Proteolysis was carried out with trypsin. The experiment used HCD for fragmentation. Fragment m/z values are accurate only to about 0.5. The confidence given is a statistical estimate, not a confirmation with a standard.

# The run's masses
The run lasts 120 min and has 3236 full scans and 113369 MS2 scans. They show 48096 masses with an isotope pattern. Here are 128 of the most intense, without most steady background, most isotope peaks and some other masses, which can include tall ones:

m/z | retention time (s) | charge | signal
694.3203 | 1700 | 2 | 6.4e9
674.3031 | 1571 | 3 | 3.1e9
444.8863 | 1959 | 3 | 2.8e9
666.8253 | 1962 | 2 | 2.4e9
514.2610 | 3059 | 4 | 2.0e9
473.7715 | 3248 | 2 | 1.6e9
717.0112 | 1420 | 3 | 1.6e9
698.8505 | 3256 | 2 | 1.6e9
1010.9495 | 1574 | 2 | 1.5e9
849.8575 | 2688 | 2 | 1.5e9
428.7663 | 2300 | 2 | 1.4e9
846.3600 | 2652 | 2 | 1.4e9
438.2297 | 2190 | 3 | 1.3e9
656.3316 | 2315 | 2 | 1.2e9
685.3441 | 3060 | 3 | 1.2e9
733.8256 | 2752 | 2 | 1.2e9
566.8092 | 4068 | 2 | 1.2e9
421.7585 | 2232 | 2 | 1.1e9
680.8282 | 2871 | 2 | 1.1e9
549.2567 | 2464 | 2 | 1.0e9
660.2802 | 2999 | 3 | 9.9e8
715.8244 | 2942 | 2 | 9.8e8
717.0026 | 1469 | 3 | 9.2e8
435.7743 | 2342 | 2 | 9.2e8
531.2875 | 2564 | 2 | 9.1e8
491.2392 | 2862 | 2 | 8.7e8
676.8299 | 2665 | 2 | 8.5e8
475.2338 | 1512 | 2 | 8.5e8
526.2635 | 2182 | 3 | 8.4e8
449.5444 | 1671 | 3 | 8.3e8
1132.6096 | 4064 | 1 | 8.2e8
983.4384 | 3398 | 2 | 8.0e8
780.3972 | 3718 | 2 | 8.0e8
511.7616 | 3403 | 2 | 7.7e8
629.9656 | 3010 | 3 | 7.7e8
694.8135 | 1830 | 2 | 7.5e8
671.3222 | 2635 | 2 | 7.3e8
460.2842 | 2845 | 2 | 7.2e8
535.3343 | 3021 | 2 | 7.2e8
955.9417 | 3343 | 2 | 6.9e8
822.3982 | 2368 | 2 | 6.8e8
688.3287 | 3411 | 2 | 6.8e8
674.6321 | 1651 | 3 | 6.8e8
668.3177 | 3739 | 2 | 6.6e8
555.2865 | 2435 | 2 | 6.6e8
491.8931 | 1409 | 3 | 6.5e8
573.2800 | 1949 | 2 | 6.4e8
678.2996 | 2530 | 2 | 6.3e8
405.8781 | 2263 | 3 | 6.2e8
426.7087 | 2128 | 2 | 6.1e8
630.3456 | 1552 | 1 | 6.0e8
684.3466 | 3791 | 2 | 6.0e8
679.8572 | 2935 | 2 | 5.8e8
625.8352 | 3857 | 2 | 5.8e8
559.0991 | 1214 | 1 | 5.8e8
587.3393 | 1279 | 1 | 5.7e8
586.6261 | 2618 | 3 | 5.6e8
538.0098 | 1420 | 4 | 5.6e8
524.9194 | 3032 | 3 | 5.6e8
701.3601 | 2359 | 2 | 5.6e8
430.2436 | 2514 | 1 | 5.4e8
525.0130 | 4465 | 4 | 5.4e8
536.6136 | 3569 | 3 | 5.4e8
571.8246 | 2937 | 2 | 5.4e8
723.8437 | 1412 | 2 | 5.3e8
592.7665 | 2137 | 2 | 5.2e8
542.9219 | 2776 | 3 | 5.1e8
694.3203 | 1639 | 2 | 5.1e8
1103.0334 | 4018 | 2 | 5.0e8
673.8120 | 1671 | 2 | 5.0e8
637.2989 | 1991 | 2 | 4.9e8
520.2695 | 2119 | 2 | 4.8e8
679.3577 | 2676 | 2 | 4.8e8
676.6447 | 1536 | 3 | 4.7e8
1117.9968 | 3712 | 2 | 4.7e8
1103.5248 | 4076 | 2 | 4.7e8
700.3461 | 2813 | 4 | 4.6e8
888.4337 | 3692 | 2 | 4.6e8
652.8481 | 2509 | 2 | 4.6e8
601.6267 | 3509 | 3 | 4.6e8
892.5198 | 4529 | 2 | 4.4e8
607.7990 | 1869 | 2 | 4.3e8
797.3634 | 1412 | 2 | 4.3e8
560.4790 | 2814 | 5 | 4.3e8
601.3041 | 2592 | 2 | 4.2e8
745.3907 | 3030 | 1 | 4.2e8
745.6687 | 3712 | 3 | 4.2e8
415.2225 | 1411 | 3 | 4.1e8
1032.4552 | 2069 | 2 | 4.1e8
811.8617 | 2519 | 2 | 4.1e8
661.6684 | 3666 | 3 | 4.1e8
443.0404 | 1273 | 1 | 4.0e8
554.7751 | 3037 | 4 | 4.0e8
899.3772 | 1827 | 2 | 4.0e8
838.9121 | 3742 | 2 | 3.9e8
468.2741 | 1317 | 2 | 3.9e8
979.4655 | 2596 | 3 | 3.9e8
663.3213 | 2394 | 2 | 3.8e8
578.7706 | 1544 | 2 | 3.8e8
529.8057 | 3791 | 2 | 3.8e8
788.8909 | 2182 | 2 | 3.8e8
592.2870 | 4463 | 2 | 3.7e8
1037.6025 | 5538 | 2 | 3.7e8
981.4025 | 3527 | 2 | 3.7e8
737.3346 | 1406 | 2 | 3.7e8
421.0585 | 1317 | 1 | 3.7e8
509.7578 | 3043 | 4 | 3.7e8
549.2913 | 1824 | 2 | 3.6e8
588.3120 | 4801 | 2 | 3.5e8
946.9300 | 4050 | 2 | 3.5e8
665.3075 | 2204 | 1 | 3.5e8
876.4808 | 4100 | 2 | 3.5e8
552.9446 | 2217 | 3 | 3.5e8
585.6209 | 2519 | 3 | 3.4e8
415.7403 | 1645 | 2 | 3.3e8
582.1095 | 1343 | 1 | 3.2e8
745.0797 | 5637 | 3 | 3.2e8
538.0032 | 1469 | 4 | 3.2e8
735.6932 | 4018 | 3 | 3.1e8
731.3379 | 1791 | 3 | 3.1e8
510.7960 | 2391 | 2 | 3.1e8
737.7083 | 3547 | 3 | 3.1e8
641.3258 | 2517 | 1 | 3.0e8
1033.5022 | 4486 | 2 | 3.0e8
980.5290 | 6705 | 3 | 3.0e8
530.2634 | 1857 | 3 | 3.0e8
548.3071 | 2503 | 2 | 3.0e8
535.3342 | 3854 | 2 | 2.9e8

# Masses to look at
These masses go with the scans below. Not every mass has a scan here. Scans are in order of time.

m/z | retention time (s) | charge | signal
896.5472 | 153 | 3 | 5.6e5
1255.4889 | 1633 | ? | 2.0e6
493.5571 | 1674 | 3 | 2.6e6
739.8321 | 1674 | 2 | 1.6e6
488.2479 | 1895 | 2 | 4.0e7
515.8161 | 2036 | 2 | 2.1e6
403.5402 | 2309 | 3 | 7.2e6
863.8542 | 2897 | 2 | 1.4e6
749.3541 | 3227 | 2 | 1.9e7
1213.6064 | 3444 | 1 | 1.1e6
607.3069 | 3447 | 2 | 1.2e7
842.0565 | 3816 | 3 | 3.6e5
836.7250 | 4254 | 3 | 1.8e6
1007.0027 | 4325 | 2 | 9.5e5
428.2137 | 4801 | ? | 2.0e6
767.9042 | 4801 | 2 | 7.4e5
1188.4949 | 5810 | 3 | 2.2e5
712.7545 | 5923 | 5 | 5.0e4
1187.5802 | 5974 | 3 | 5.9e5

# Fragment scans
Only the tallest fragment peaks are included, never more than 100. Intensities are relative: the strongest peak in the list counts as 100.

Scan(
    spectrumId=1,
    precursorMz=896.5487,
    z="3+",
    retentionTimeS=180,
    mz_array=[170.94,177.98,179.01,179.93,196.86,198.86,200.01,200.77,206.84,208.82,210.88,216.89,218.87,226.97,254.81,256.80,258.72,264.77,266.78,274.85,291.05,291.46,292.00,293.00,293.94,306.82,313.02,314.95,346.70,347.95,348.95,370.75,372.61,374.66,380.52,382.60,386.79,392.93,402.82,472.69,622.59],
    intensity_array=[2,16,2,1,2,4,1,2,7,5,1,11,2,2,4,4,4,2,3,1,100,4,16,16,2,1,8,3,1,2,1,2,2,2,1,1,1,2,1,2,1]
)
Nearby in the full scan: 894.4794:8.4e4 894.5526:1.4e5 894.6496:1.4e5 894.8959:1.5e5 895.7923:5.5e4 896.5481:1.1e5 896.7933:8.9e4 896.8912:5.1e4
Suggested sequence: not identified

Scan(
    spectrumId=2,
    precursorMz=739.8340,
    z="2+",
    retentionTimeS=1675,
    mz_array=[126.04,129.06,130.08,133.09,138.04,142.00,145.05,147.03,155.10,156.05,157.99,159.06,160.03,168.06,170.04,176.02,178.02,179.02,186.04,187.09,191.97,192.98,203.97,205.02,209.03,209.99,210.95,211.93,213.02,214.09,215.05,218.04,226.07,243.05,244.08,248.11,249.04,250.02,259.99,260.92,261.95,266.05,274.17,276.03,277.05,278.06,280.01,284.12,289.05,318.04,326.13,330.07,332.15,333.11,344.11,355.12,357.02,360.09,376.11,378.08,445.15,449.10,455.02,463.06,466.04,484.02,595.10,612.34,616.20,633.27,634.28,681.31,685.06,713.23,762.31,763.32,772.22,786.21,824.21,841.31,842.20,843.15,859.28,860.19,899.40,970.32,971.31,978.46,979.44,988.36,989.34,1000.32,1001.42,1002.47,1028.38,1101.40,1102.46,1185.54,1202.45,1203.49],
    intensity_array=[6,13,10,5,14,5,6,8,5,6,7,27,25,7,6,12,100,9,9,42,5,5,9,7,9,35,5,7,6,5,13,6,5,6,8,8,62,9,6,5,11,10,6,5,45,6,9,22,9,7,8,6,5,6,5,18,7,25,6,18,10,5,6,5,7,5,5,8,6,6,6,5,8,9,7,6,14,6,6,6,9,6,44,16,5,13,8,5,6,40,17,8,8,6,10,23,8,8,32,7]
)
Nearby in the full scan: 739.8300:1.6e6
Suggested sequence: FETLESC[Carbamidomethyl]QEAHK (confident)
Matched peaks:
ion	m/z
a(2)	249.04
b(2)	277.05
y(7)	859.28
y(8)	988.36
y(10)	1202.45
b(3)-H2O	360.09
y(9)	1101.40
y(2)	284.12
y(3)	355.12
b(3)	378.08
y(8) iso1	989.34
y(7) iso1	860.19
y(6)	772.22
y(8)-H2O	970.32
y(1)-H2O	129.06
y(2)-H2O	266.05
y(7)-NH3	842.20
y(1)	147.03
y(9) iso1	1102.46
y(5)	612.34
y(10)-NH3	1185.54
y(10) iso1	1203.49
y(7)-H2O	841.31
y(7)-NH3 iso1	843.15

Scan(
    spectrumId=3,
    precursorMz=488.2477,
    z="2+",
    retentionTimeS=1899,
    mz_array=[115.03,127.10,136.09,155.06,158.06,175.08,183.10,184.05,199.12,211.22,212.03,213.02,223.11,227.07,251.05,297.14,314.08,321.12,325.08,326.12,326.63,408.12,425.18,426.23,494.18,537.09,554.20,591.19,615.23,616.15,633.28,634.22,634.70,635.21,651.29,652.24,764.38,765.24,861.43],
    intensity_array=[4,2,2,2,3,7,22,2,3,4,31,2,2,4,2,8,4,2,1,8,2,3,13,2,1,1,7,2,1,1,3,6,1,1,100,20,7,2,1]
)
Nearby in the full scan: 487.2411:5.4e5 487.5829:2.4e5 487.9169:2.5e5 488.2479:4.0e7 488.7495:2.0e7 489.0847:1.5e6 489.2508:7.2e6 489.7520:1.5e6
Suggested sequence: GGPLPESYR (confident)
Matched peaks:
ion	m/z
y(5)	651.29
b(3)	212.03
y(5) iso1	652.24
y(3)	425.18
a(4)	297.14
y(5)++	326.12
y(6)	764.38
y(1)	175.08
y(4)	554.20
y(5)-NH3	634.22
b(2)	115.03
y(1)-NH3	158.06
y(5)-H2O	633.28
y(3)-NH3	408.12
y(6) iso1	765.24
y(2)-NH3	321.12
y(3) iso1	426.23
imm(Y)	136.09

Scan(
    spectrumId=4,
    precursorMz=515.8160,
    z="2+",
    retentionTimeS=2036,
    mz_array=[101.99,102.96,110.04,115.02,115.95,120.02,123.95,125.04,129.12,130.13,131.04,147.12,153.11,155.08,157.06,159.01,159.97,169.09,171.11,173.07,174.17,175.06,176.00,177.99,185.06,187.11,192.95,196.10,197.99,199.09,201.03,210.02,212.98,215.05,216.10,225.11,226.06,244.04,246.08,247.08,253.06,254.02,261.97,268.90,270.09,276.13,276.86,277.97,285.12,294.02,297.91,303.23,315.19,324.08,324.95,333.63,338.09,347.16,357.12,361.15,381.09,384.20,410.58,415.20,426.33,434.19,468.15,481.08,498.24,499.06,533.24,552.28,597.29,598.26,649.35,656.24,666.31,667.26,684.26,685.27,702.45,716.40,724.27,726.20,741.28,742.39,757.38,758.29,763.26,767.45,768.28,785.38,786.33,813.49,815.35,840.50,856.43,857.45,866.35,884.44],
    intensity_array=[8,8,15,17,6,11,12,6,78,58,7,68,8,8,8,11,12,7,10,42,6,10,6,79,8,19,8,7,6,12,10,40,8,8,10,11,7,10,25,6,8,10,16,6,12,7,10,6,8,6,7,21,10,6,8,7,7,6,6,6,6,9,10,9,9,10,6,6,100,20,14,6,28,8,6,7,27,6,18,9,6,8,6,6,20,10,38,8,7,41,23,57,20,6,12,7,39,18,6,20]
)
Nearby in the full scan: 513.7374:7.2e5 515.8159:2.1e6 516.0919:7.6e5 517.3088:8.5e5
Suggested sequence: KSVQQLTVK (fairly confident)
Matched peaks:
ion	m/z
y(1)-H2O	129.12
y(1)	147.12
b(7)	785.38
b(7)-H2O	767.45
b(6)-H2O	666.31
y(2)	246.08
b(7)-H2O iso1	768.28
b(8)	884.44
b(7) iso1	786.33
b(6)	684.26
y(7)	815.35
b(2)-NH3	199.09
b(3)	315.19
b(2)	216.10
a(4)	415.20
b(6) iso1	685.27
y(6)	716.40
y(3)	347.16
b(2)-H2O	197.99
b(8)-H2O	866.35

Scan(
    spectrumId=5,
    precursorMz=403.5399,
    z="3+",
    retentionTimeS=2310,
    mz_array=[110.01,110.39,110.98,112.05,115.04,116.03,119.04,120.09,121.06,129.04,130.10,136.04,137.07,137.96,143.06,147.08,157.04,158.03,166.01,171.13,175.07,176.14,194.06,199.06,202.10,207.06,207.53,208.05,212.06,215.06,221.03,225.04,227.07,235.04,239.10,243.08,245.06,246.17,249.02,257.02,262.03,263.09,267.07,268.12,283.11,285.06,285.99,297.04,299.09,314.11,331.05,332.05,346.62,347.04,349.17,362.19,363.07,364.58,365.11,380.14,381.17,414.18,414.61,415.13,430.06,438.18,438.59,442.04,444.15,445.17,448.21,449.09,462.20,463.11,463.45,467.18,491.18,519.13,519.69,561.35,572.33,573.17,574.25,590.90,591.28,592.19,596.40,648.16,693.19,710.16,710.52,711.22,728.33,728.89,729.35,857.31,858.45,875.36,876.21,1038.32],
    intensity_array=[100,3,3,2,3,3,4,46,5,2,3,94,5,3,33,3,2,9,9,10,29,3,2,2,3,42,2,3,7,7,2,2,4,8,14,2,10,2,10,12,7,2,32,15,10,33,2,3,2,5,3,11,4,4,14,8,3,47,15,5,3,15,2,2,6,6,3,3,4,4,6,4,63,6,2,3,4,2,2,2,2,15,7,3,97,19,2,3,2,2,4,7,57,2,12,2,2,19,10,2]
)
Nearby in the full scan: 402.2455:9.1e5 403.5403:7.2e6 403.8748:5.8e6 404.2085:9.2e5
Suggested sequence: VAYFHELSSR (confident)
Matched peaks:
ion	m/z
imm(H)	110.01
y(5)	591.28
imm(Y)	136.04
y(4)	462.20
y(6)	728.33
y(6)++	364.58
imm(F)	120.09
a(2)	143.06
y(1)	175.07
y(5) iso1	592.19
y(7)	875.36
y(3)	349.17
y(3)-NH3	332.05
y(7) iso1	876.21
b(2)	171.13
y(2)-NH3	245.06
y(1)-NH3	158.03
y(2)	262.03
y(7)++	438.18
y(4)-NH3	445.17
y(1)-H2O	157.04
y(8)++	519.69

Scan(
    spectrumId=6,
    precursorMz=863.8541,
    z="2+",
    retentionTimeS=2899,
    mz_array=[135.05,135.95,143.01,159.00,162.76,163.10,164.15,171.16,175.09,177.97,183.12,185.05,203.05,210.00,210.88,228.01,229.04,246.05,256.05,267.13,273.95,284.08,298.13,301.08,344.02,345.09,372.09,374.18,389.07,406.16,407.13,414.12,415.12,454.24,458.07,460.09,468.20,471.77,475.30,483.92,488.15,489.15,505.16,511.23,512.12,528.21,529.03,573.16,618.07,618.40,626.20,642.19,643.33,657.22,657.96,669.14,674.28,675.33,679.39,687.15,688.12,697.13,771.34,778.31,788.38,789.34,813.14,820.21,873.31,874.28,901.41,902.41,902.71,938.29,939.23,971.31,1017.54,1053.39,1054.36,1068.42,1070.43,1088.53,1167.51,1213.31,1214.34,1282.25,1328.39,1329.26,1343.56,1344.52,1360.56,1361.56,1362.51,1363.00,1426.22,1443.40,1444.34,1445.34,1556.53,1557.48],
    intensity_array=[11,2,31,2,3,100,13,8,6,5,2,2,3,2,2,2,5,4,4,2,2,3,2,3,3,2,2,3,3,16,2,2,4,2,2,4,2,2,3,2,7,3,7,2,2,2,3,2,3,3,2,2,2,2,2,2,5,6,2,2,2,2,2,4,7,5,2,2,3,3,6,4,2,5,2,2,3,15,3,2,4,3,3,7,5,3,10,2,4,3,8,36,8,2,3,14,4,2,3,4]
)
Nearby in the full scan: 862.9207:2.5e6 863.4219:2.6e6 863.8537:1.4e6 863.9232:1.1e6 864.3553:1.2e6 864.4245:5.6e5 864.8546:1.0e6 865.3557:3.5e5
Suggested sequence: AVLDDC[Carbamidomethyl]S[Formyl]C[Carbamidomethyl]C[Carbamidomethyl]LVC[Carbamidomethyl]AR (fairly confident)
Matched peaks:
ion	m/z
a(2)	143.01
y(3)	406.16
y(8)	1053.39
y(11)	1443.40
y(10)	1328.39
b(2)	171.16
y(4)	505.16
y(4)-NH3	488.15
y(9)	1213.31
y(1)	175.09
b(6)	674.28
y(7)	938.29
y(2)-NH3	229.04
y(9) iso1	1214.34
a(3)	256.05
y(2)	246.05
y(12) iso1	1557.48
y(6)	778.31
y(11) iso1	1444.34
y(3)-NH3	389.07
y(5)	618.40
y(8) iso1	1054.36
y(12)	1556.53
b(3)	284.08
y(4)-NH3 iso1	489.15
y(10) iso1	1329.26
y(7) iso1	939.23
y(3) iso1	407.13

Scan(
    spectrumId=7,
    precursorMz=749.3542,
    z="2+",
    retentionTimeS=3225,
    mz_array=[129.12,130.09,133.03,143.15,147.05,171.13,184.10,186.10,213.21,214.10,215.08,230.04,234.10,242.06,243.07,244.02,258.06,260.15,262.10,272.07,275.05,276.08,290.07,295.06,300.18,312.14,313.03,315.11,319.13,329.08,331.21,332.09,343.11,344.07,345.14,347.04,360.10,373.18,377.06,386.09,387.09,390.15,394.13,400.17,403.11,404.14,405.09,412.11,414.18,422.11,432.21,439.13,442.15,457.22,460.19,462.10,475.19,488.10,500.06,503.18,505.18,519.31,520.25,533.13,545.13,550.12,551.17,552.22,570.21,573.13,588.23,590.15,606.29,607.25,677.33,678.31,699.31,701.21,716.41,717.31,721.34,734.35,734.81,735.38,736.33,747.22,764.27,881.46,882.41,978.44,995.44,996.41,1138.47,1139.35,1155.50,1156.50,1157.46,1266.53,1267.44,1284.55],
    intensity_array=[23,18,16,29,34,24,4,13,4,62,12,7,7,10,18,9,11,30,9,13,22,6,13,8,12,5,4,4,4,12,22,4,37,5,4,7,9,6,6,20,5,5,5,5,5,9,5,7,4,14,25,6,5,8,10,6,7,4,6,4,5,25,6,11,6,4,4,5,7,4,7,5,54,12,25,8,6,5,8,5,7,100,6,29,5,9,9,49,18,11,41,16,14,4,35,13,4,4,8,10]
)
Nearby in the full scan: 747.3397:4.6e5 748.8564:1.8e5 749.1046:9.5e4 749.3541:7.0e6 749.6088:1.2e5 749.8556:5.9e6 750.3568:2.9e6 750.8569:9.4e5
Suggested sequence: [Carbamyl]-GLEC[Carbamidomethyl]NFGASSTALK (fairly confident)
Matched peaks:
ion	m/z
y(8)	734.35
b(2)	214.10
y(6)	606.29
y(9)	881.46
y(10)	995.44
b(3)	343.11
y(11)	1155.50
y(1)	147.05
y(2)	260.15
y(5)	519.31
y(7)	677.33
y(4)	432.21
y(1)-H2O	129.12
y(3)	331.21
y(9) iso1	882.41
y(10) iso1	996.41
y(11)-NH3	1138.47
y(11) iso1	1156.50
a(2)	186.10
y(6) iso1	607.25
y(10)-NH3	978.44
y(2)-H2O	242.06
y(12)	1284.55
b(6)	764.27
b(6)-NH3	747.22
y(7) iso1	678.31
y(8)-H2O	716.41
y(12)-NH3	1267.44
a(4)	475.19
y(6)-H2O	588.23
y(5) iso1	520.25
y(13)++	699.31
y(11)-NH3 iso1	1139.35
a(3)	315.11
y(12)-H2O	1266.53
y(4)-H2O	414.18
b(4)	503.18

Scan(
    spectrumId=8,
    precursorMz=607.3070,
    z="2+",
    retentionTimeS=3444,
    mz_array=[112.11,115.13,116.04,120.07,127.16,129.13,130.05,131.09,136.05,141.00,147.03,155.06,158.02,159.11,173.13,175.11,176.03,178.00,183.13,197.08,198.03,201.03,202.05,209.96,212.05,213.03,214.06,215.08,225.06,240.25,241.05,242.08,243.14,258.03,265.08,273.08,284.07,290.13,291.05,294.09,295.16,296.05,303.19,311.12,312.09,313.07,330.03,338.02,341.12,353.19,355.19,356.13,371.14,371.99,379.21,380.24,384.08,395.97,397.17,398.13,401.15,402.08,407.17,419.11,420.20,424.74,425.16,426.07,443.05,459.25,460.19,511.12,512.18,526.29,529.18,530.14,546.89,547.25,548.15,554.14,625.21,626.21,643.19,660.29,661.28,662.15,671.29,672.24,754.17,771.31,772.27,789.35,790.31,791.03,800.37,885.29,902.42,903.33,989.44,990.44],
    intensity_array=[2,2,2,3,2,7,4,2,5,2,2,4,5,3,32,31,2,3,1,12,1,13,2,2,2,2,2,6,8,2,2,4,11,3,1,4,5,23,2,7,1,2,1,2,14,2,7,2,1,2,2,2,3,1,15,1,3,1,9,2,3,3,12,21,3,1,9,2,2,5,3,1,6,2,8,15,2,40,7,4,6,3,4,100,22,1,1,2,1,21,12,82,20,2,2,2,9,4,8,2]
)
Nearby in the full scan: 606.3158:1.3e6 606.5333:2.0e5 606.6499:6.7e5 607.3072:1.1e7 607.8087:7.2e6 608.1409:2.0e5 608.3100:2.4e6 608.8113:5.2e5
Suggested sequence: [Gln->pyro-Glu]-QLSLELQEDR (confident)
Matched peaks:
ion	m/z
y(5)	660.29
y(6)	789.35
y(4)	547.25
y(1)	175.11
y(2)	290.13
y(5) iso1	661.28
y(6)-H2O	771.31
y(3)	419.11
y(6) iso1	790.31
y(4)-NH3	530.14
b(3)	312.09
b(4)-H2O	407.17
a(2)	197.08
a(4)	397.17
y(7)	902.42
b(4)	425.16
b(2)	225.06
y(4)-H2O	529.18
y(8)	989.44
b(3)-H2O	294.09
y(4) iso1	548.15
a(3)	284.07
y(1)-NH3	158.02
y(5)-NH3	643.19
y(2)-NH3	273.08
b(5)	554.14
y(7) iso1	903.33
y(3)-H2O	401.15
y(3) iso1	420.20
b(4) iso1	426.07
y(8) iso1	990.44

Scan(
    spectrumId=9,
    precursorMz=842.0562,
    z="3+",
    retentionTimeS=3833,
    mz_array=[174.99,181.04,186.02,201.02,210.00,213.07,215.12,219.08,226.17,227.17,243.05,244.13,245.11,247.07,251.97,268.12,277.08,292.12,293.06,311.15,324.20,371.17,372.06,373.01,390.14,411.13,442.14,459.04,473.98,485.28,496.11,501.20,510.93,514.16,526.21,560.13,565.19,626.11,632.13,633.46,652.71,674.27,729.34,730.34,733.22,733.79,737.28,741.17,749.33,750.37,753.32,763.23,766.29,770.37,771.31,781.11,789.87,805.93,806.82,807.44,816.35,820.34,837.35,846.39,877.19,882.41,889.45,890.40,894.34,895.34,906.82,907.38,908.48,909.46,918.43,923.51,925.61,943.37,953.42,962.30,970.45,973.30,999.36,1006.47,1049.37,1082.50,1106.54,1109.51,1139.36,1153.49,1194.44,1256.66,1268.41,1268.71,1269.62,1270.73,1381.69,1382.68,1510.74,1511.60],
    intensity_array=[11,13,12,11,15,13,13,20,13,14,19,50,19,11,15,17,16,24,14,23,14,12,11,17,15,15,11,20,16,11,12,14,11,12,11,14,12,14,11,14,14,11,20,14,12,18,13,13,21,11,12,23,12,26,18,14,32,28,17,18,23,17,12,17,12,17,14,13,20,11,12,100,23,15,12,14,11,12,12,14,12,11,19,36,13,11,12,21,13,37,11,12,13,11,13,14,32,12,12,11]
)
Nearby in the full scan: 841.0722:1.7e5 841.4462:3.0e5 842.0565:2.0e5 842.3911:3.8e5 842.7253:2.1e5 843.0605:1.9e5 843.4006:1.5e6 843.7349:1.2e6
Suggested sequence: VFYQAEM[Oxidation]EELDFVSATEESRK (confident)
Matched peaks:
ion	m/z
y(8)	907.38
y(10)	1153.49
y(9)	1006.47
y(12)	1381.69
y(8) iso1	908.48
y(6)	749.33
a(2)	219.08
y(15)++	894.34
y(7)	820.34
y(3)	390.14
y(4)-H2O	501.20
y(12) iso1	1382.68
y(13)	1510.74
y(13) iso1	1511.60
y(6) iso1	750.37
b(2)	247.07

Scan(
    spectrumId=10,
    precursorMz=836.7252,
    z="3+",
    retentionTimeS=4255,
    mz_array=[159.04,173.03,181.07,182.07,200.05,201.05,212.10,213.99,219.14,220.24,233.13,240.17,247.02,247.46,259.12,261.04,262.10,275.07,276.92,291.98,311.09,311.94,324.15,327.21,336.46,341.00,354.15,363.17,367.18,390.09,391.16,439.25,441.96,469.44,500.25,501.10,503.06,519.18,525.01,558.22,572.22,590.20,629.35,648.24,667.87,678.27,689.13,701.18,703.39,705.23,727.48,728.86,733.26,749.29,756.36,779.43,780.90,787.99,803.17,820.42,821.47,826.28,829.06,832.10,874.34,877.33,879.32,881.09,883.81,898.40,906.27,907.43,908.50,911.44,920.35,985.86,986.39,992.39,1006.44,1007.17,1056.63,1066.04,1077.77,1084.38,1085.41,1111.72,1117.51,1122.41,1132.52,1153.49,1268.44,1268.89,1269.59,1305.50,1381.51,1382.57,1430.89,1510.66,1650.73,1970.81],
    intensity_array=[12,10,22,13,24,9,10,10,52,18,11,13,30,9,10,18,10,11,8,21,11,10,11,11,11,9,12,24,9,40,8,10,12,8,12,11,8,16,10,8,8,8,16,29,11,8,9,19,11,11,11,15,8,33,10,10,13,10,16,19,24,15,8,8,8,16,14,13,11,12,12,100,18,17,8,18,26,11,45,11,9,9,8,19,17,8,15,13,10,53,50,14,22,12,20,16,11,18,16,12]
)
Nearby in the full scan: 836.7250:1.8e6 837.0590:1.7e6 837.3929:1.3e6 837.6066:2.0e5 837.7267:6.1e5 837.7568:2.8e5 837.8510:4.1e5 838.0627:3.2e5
Relative to scan 9, the neutral mass is about 15.99 Da lighter. Shared peaks include that scan's b(2), y(3), y(6), y(8), y(9), y(10), y(12) and y(13).
Suggested sequence: VFYQAEMEELDFVSATEESRK (confident)
Matched peaks:
ion	m/z
y(8)	907.43
y(10)	1153.49
a(2)	219.14
y(11)	1268.44
y(9)	1006.44
y(3)	390.09
y(6)	749.29
b(2)	247.02
y(5)	648.24
y(12)	1381.51
y(7) or y(14)++	820.42
y(17)++	985.86
y(13)	1510.66
y(8) iso1	908.50
y(12) iso1	1382.57
y(4)	519.18
y(17)	1970.81
y(13)++	756.36
b(11)++	678.27
y(3) iso1	391.16

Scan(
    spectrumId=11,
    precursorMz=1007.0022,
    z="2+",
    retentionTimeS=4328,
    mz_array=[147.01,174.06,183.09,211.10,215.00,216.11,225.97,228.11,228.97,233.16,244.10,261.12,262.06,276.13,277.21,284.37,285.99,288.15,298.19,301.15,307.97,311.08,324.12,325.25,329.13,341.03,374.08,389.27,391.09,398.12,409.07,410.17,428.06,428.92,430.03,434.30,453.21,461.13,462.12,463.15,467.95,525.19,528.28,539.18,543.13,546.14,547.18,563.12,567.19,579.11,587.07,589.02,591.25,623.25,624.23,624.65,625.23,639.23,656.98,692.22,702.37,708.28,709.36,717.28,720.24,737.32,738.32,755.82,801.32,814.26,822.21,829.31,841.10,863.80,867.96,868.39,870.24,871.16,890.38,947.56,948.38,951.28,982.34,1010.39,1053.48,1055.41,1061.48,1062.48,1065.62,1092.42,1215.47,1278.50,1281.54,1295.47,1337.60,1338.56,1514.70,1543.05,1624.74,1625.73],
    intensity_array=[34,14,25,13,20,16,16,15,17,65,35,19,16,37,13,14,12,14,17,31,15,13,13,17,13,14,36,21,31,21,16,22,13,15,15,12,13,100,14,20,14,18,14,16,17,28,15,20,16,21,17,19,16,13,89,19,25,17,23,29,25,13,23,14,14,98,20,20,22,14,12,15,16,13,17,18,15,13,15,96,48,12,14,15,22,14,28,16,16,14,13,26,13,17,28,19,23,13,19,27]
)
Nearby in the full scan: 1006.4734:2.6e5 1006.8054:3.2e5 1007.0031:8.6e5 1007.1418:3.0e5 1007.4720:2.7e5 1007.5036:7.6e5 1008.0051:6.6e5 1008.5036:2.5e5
Suggested sequence: LFQDGDFENPILYSGAVK (confident)
Matched peaks:
ion	m/z
y(5)	461.13
y(7)	737.32
y(9)	947.56
y(6)	624.23
a(2)	233.16
y(9) iso1	948.38
y(4)	374.08
y(1)	147.01
y(12)	1337.60
y(10)	1061.48
y(7) iso1	738.32
b(2)	261.12
y(12) iso1	1338.56
y(15)	1624.74
b(5)-H2O	543.13
y(10) iso1	1062.48
y(2)-H2O	228.11
y(5) iso1	462.12

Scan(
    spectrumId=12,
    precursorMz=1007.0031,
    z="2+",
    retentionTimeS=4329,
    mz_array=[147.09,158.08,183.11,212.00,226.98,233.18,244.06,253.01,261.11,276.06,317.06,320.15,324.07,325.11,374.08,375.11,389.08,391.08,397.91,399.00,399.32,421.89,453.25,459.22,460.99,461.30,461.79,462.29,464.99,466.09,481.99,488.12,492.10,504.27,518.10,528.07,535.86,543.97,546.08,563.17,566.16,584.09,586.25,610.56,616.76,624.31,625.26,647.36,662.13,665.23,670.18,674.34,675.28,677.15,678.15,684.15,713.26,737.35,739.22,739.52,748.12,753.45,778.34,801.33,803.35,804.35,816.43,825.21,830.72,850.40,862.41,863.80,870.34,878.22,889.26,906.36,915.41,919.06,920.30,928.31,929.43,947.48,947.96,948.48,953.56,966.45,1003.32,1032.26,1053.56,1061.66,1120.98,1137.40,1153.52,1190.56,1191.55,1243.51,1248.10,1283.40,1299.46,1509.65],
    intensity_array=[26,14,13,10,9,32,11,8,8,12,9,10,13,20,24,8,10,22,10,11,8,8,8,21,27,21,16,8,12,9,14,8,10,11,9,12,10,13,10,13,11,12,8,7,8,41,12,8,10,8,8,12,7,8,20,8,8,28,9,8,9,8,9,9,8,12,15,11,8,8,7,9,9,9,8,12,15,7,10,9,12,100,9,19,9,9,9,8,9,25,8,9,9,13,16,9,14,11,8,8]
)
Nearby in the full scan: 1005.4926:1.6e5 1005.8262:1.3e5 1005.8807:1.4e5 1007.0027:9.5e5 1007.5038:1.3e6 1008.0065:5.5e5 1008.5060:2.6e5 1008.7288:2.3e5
The same precursor as scan 11 and at about the same time. The peaks in common include that scan's b(2), y(1), y(4), y(5), y(6), y(7), y(9) and y(10).
Suggested sequence: LFQDGDFENPILYSGAVK (confident)
Matched peaks:
ion	m/z
y(9)	947.48
y(6)	624.31
a(2)	233.18
y(7)	737.35
y(1)	147.09
y(10)	1061.66
y(4)	374.08
y(5)	461.30
y(11)	1190.56
y(6) iso1	625.26
b(4)	504.27
b(3)	389.08
y(3)	317.06
b(2)	261.11
y(4) iso1	375.11
y(8)	850.40
y(14)	1509.65

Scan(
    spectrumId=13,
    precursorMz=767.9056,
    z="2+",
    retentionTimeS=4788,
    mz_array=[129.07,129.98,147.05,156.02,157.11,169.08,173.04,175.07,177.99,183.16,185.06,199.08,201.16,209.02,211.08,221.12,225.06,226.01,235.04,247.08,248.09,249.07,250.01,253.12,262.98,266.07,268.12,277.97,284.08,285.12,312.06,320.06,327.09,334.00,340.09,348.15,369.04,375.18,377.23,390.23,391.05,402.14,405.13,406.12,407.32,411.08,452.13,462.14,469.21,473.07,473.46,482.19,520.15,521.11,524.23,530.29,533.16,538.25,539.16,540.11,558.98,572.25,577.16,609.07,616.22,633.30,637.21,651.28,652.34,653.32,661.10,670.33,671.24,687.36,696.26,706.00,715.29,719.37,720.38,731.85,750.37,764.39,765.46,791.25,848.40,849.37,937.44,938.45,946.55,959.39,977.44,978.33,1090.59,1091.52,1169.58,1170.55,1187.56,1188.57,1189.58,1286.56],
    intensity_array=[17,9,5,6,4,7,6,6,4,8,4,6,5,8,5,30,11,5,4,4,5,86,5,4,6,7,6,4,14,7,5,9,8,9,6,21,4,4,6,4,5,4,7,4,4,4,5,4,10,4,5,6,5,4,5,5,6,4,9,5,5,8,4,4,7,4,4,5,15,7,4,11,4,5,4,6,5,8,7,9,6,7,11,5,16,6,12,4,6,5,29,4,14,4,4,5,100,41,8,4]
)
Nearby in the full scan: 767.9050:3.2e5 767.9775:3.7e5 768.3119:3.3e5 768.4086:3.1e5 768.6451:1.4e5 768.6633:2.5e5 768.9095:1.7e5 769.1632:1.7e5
Suggested sequence: [Gln->pyro-Glu]-QHVPLEEFVANLR (confident)
Matched peaks:
ion	m/z
y(10)	1187.56
b(2)	249.07
y(10) iso1	1188.57
a(2)	221.12
y(8)	977.44
b(3)	348.15
y(7)	848.40
y(9)	1090.59
b(6)-NH3	670.33
a(3)	320.06
y(6)	719.37
y(5)	572.25
y(1)	175.07
y(7) iso1	849.37
y(8)-H2O	959.39
y(10)-NH3	1170.55
b(6)	687.36
a(5)	530.29
y(9) iso1	1091.52
y(8) iso1	978.33
y(3)	402.14
b(6)-NH3 iso1	671.24
y(10)-H2O	1169.58

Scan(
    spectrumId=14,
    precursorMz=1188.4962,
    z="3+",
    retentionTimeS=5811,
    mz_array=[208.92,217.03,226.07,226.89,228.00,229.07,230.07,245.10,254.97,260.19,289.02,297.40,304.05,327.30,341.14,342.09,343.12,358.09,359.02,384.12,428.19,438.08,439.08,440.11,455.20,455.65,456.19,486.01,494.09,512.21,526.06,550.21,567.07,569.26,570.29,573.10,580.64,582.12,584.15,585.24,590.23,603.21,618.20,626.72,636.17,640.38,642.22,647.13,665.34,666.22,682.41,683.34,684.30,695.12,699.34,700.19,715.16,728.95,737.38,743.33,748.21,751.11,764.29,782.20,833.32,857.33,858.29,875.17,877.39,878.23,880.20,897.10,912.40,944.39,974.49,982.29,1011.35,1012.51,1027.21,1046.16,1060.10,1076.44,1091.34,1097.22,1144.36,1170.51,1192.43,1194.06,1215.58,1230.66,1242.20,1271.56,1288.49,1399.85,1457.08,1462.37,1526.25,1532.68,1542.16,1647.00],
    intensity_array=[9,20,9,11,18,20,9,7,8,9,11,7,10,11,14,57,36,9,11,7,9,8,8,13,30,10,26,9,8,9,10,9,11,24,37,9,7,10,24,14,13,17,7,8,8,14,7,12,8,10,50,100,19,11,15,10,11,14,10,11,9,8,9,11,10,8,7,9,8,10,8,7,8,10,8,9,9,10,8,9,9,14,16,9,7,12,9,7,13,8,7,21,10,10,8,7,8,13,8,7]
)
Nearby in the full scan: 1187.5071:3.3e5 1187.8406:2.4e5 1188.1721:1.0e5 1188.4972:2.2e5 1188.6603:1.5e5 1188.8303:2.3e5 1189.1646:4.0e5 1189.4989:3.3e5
Suggested sequence: not identified

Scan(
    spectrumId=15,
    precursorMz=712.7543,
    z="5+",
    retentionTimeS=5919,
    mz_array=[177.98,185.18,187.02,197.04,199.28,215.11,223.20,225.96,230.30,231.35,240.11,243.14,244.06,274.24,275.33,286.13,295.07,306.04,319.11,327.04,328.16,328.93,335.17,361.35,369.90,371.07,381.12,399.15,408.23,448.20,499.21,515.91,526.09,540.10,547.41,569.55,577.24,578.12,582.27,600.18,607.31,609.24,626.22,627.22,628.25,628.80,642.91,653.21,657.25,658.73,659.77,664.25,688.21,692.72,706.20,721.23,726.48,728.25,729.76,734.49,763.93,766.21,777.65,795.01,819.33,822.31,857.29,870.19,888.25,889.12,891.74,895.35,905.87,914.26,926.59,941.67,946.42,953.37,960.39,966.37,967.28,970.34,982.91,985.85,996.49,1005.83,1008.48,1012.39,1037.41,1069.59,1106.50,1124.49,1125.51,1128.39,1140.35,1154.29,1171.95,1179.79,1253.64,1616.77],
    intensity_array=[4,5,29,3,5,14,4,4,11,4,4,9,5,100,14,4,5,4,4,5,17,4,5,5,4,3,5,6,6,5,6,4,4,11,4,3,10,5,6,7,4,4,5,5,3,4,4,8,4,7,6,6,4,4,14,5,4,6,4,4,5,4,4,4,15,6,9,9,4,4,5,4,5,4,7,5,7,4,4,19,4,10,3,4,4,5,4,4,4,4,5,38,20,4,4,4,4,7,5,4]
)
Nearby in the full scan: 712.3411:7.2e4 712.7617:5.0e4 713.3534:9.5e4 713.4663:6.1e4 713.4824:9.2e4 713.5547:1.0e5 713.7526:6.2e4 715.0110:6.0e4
Suggested sequence: DVLAVIEKPTGSEQPAGC[Carbamidomethyl]LENQVSAFLEEIC[Carbamidomethyl]R (fairly confident)
Matched peaks:
ion	m/z
y(9)	1124.49
a(2)	187.02
y(9) iso1	1125.51
y(7)	966.37
b(3)	328.16
y(6)	819.33
y(5)	706.20
b(2)	215.11
y(4)	577.24
b(4)	399.15
y(2)	335.17
y(3)	448.20
b(4)-H2O	381.12
y(8)	1037.41
y(7) iso1	967.28
y(29)++	1616.77
b(2)-H2O	197.04

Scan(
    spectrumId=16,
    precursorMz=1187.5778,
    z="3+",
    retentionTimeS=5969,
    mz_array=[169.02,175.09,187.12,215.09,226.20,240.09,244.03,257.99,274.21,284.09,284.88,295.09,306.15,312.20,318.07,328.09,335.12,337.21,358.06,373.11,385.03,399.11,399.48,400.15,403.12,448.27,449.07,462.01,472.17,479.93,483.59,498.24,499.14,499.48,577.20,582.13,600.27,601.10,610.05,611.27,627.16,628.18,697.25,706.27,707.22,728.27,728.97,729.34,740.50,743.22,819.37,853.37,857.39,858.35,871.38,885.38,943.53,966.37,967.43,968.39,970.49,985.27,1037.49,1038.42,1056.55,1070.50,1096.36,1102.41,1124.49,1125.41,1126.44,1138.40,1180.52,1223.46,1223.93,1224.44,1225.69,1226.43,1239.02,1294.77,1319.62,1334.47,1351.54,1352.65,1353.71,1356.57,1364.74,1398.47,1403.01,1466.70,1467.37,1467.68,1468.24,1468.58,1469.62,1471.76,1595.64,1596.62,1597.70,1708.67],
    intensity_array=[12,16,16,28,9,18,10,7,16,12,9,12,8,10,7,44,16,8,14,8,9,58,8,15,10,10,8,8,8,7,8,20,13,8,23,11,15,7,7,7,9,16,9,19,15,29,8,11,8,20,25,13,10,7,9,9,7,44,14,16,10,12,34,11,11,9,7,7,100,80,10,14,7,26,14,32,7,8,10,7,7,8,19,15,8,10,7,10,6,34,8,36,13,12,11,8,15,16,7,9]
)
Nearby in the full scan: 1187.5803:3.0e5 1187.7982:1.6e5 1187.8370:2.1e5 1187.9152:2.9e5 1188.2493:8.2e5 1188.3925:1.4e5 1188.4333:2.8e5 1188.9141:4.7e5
Against scan 15, this peptide measures about 0.98 Da heavier. The peaks in common include that scan's y(2), y(3), y(4), y(5), y(6), y(7), y(8) and y(9).
Suggested sequence: DVLAVIEKPTGSEQPAGC[Carbamidomethyl]LEN[Deamidated]QVSAFLEEIC[Carbamidomethyl]R (tentative); DVLAVIEKPTGSEQPAGC[Carbamidomethyl]LENQ[Deamidated]VSAFLEEIC[Carbamidomethyl]R (tentative)
Same sequence; the site is what is uncertain.
Matched peaks (top candidate):
ion	m/z
y(9)	1124.49
y(9) iso1	1125.41
b(4)	399.11
y(7)	966.37
b(3)	328.09
b(14)	1467.68
y(8)	1037.49
y(12)	1466.70
b(2)	215.09
y(10)	1223.46
y(6)	819.37
y(4)	577.20
b(5)	498.24
y(11)	1351.54
y(5)	706.27
y(2)	335.12
a(2)	187.12
y(1)	175.09
y(13) iso1	1596.62
y(13)	1595.64
y(11) iso1	1352.65
y(7) iso1	967.43
y(8) iso1	1038.42
y(22)-H2O++	1239.02
y(3)	448.27
y(14)	1708.67
b(7)	740.50
y(2)-NH3	318.07
y(19)-H2O++	1102.41

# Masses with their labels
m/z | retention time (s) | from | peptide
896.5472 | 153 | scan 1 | unlabelled
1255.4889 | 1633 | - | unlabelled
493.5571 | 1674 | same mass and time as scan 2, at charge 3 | FETLESC[Carbamidomethyl]QEAHK
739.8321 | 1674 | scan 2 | FETLESC[Carbamidomethyl]QEAHK
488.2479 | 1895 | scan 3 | GGPLPESYR
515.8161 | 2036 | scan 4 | KSVQQLTVK
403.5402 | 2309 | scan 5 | VAYFHELSSR
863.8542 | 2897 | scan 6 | AVLDDC[Carbamidomethyl]S[Formyl]C[Carbamidomethyl]C[Carbamidomethyl]LVC[Carbamidomethyl]AR
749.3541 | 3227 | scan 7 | [Carbamyl]-GLEC[Carbamidomethyl]NFGASSTALK
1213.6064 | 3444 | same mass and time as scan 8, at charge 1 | [Gln->pyro-Glu]-QLSLELQEDR
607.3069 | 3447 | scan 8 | [Gln->pyro-Glu]-QLSLELQEDR
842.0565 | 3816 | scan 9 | VFYQAEM[Oxidation]EELDFVSATEESRK
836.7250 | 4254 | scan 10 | VFYQAEMEELDFVSATEESRK
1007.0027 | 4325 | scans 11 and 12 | LFQDGDFENPILYSGAVK
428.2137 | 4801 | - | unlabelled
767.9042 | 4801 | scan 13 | [Gln->pyro-Glu]-QHVPLEEFVANLR
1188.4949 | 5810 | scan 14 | unlabelled
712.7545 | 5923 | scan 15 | DVLAVIEKPTGSEQPAGC[Carbamidomethyl]LENQVSAFLEEIC[Carbamidomethyl]R
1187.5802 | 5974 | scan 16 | DVLAVIEKPTGSEQPAGC[Carbamidomethyl]LEN[Deamidated]QVSAFLEEIC[Carbamidomethyl]R (site uncertain)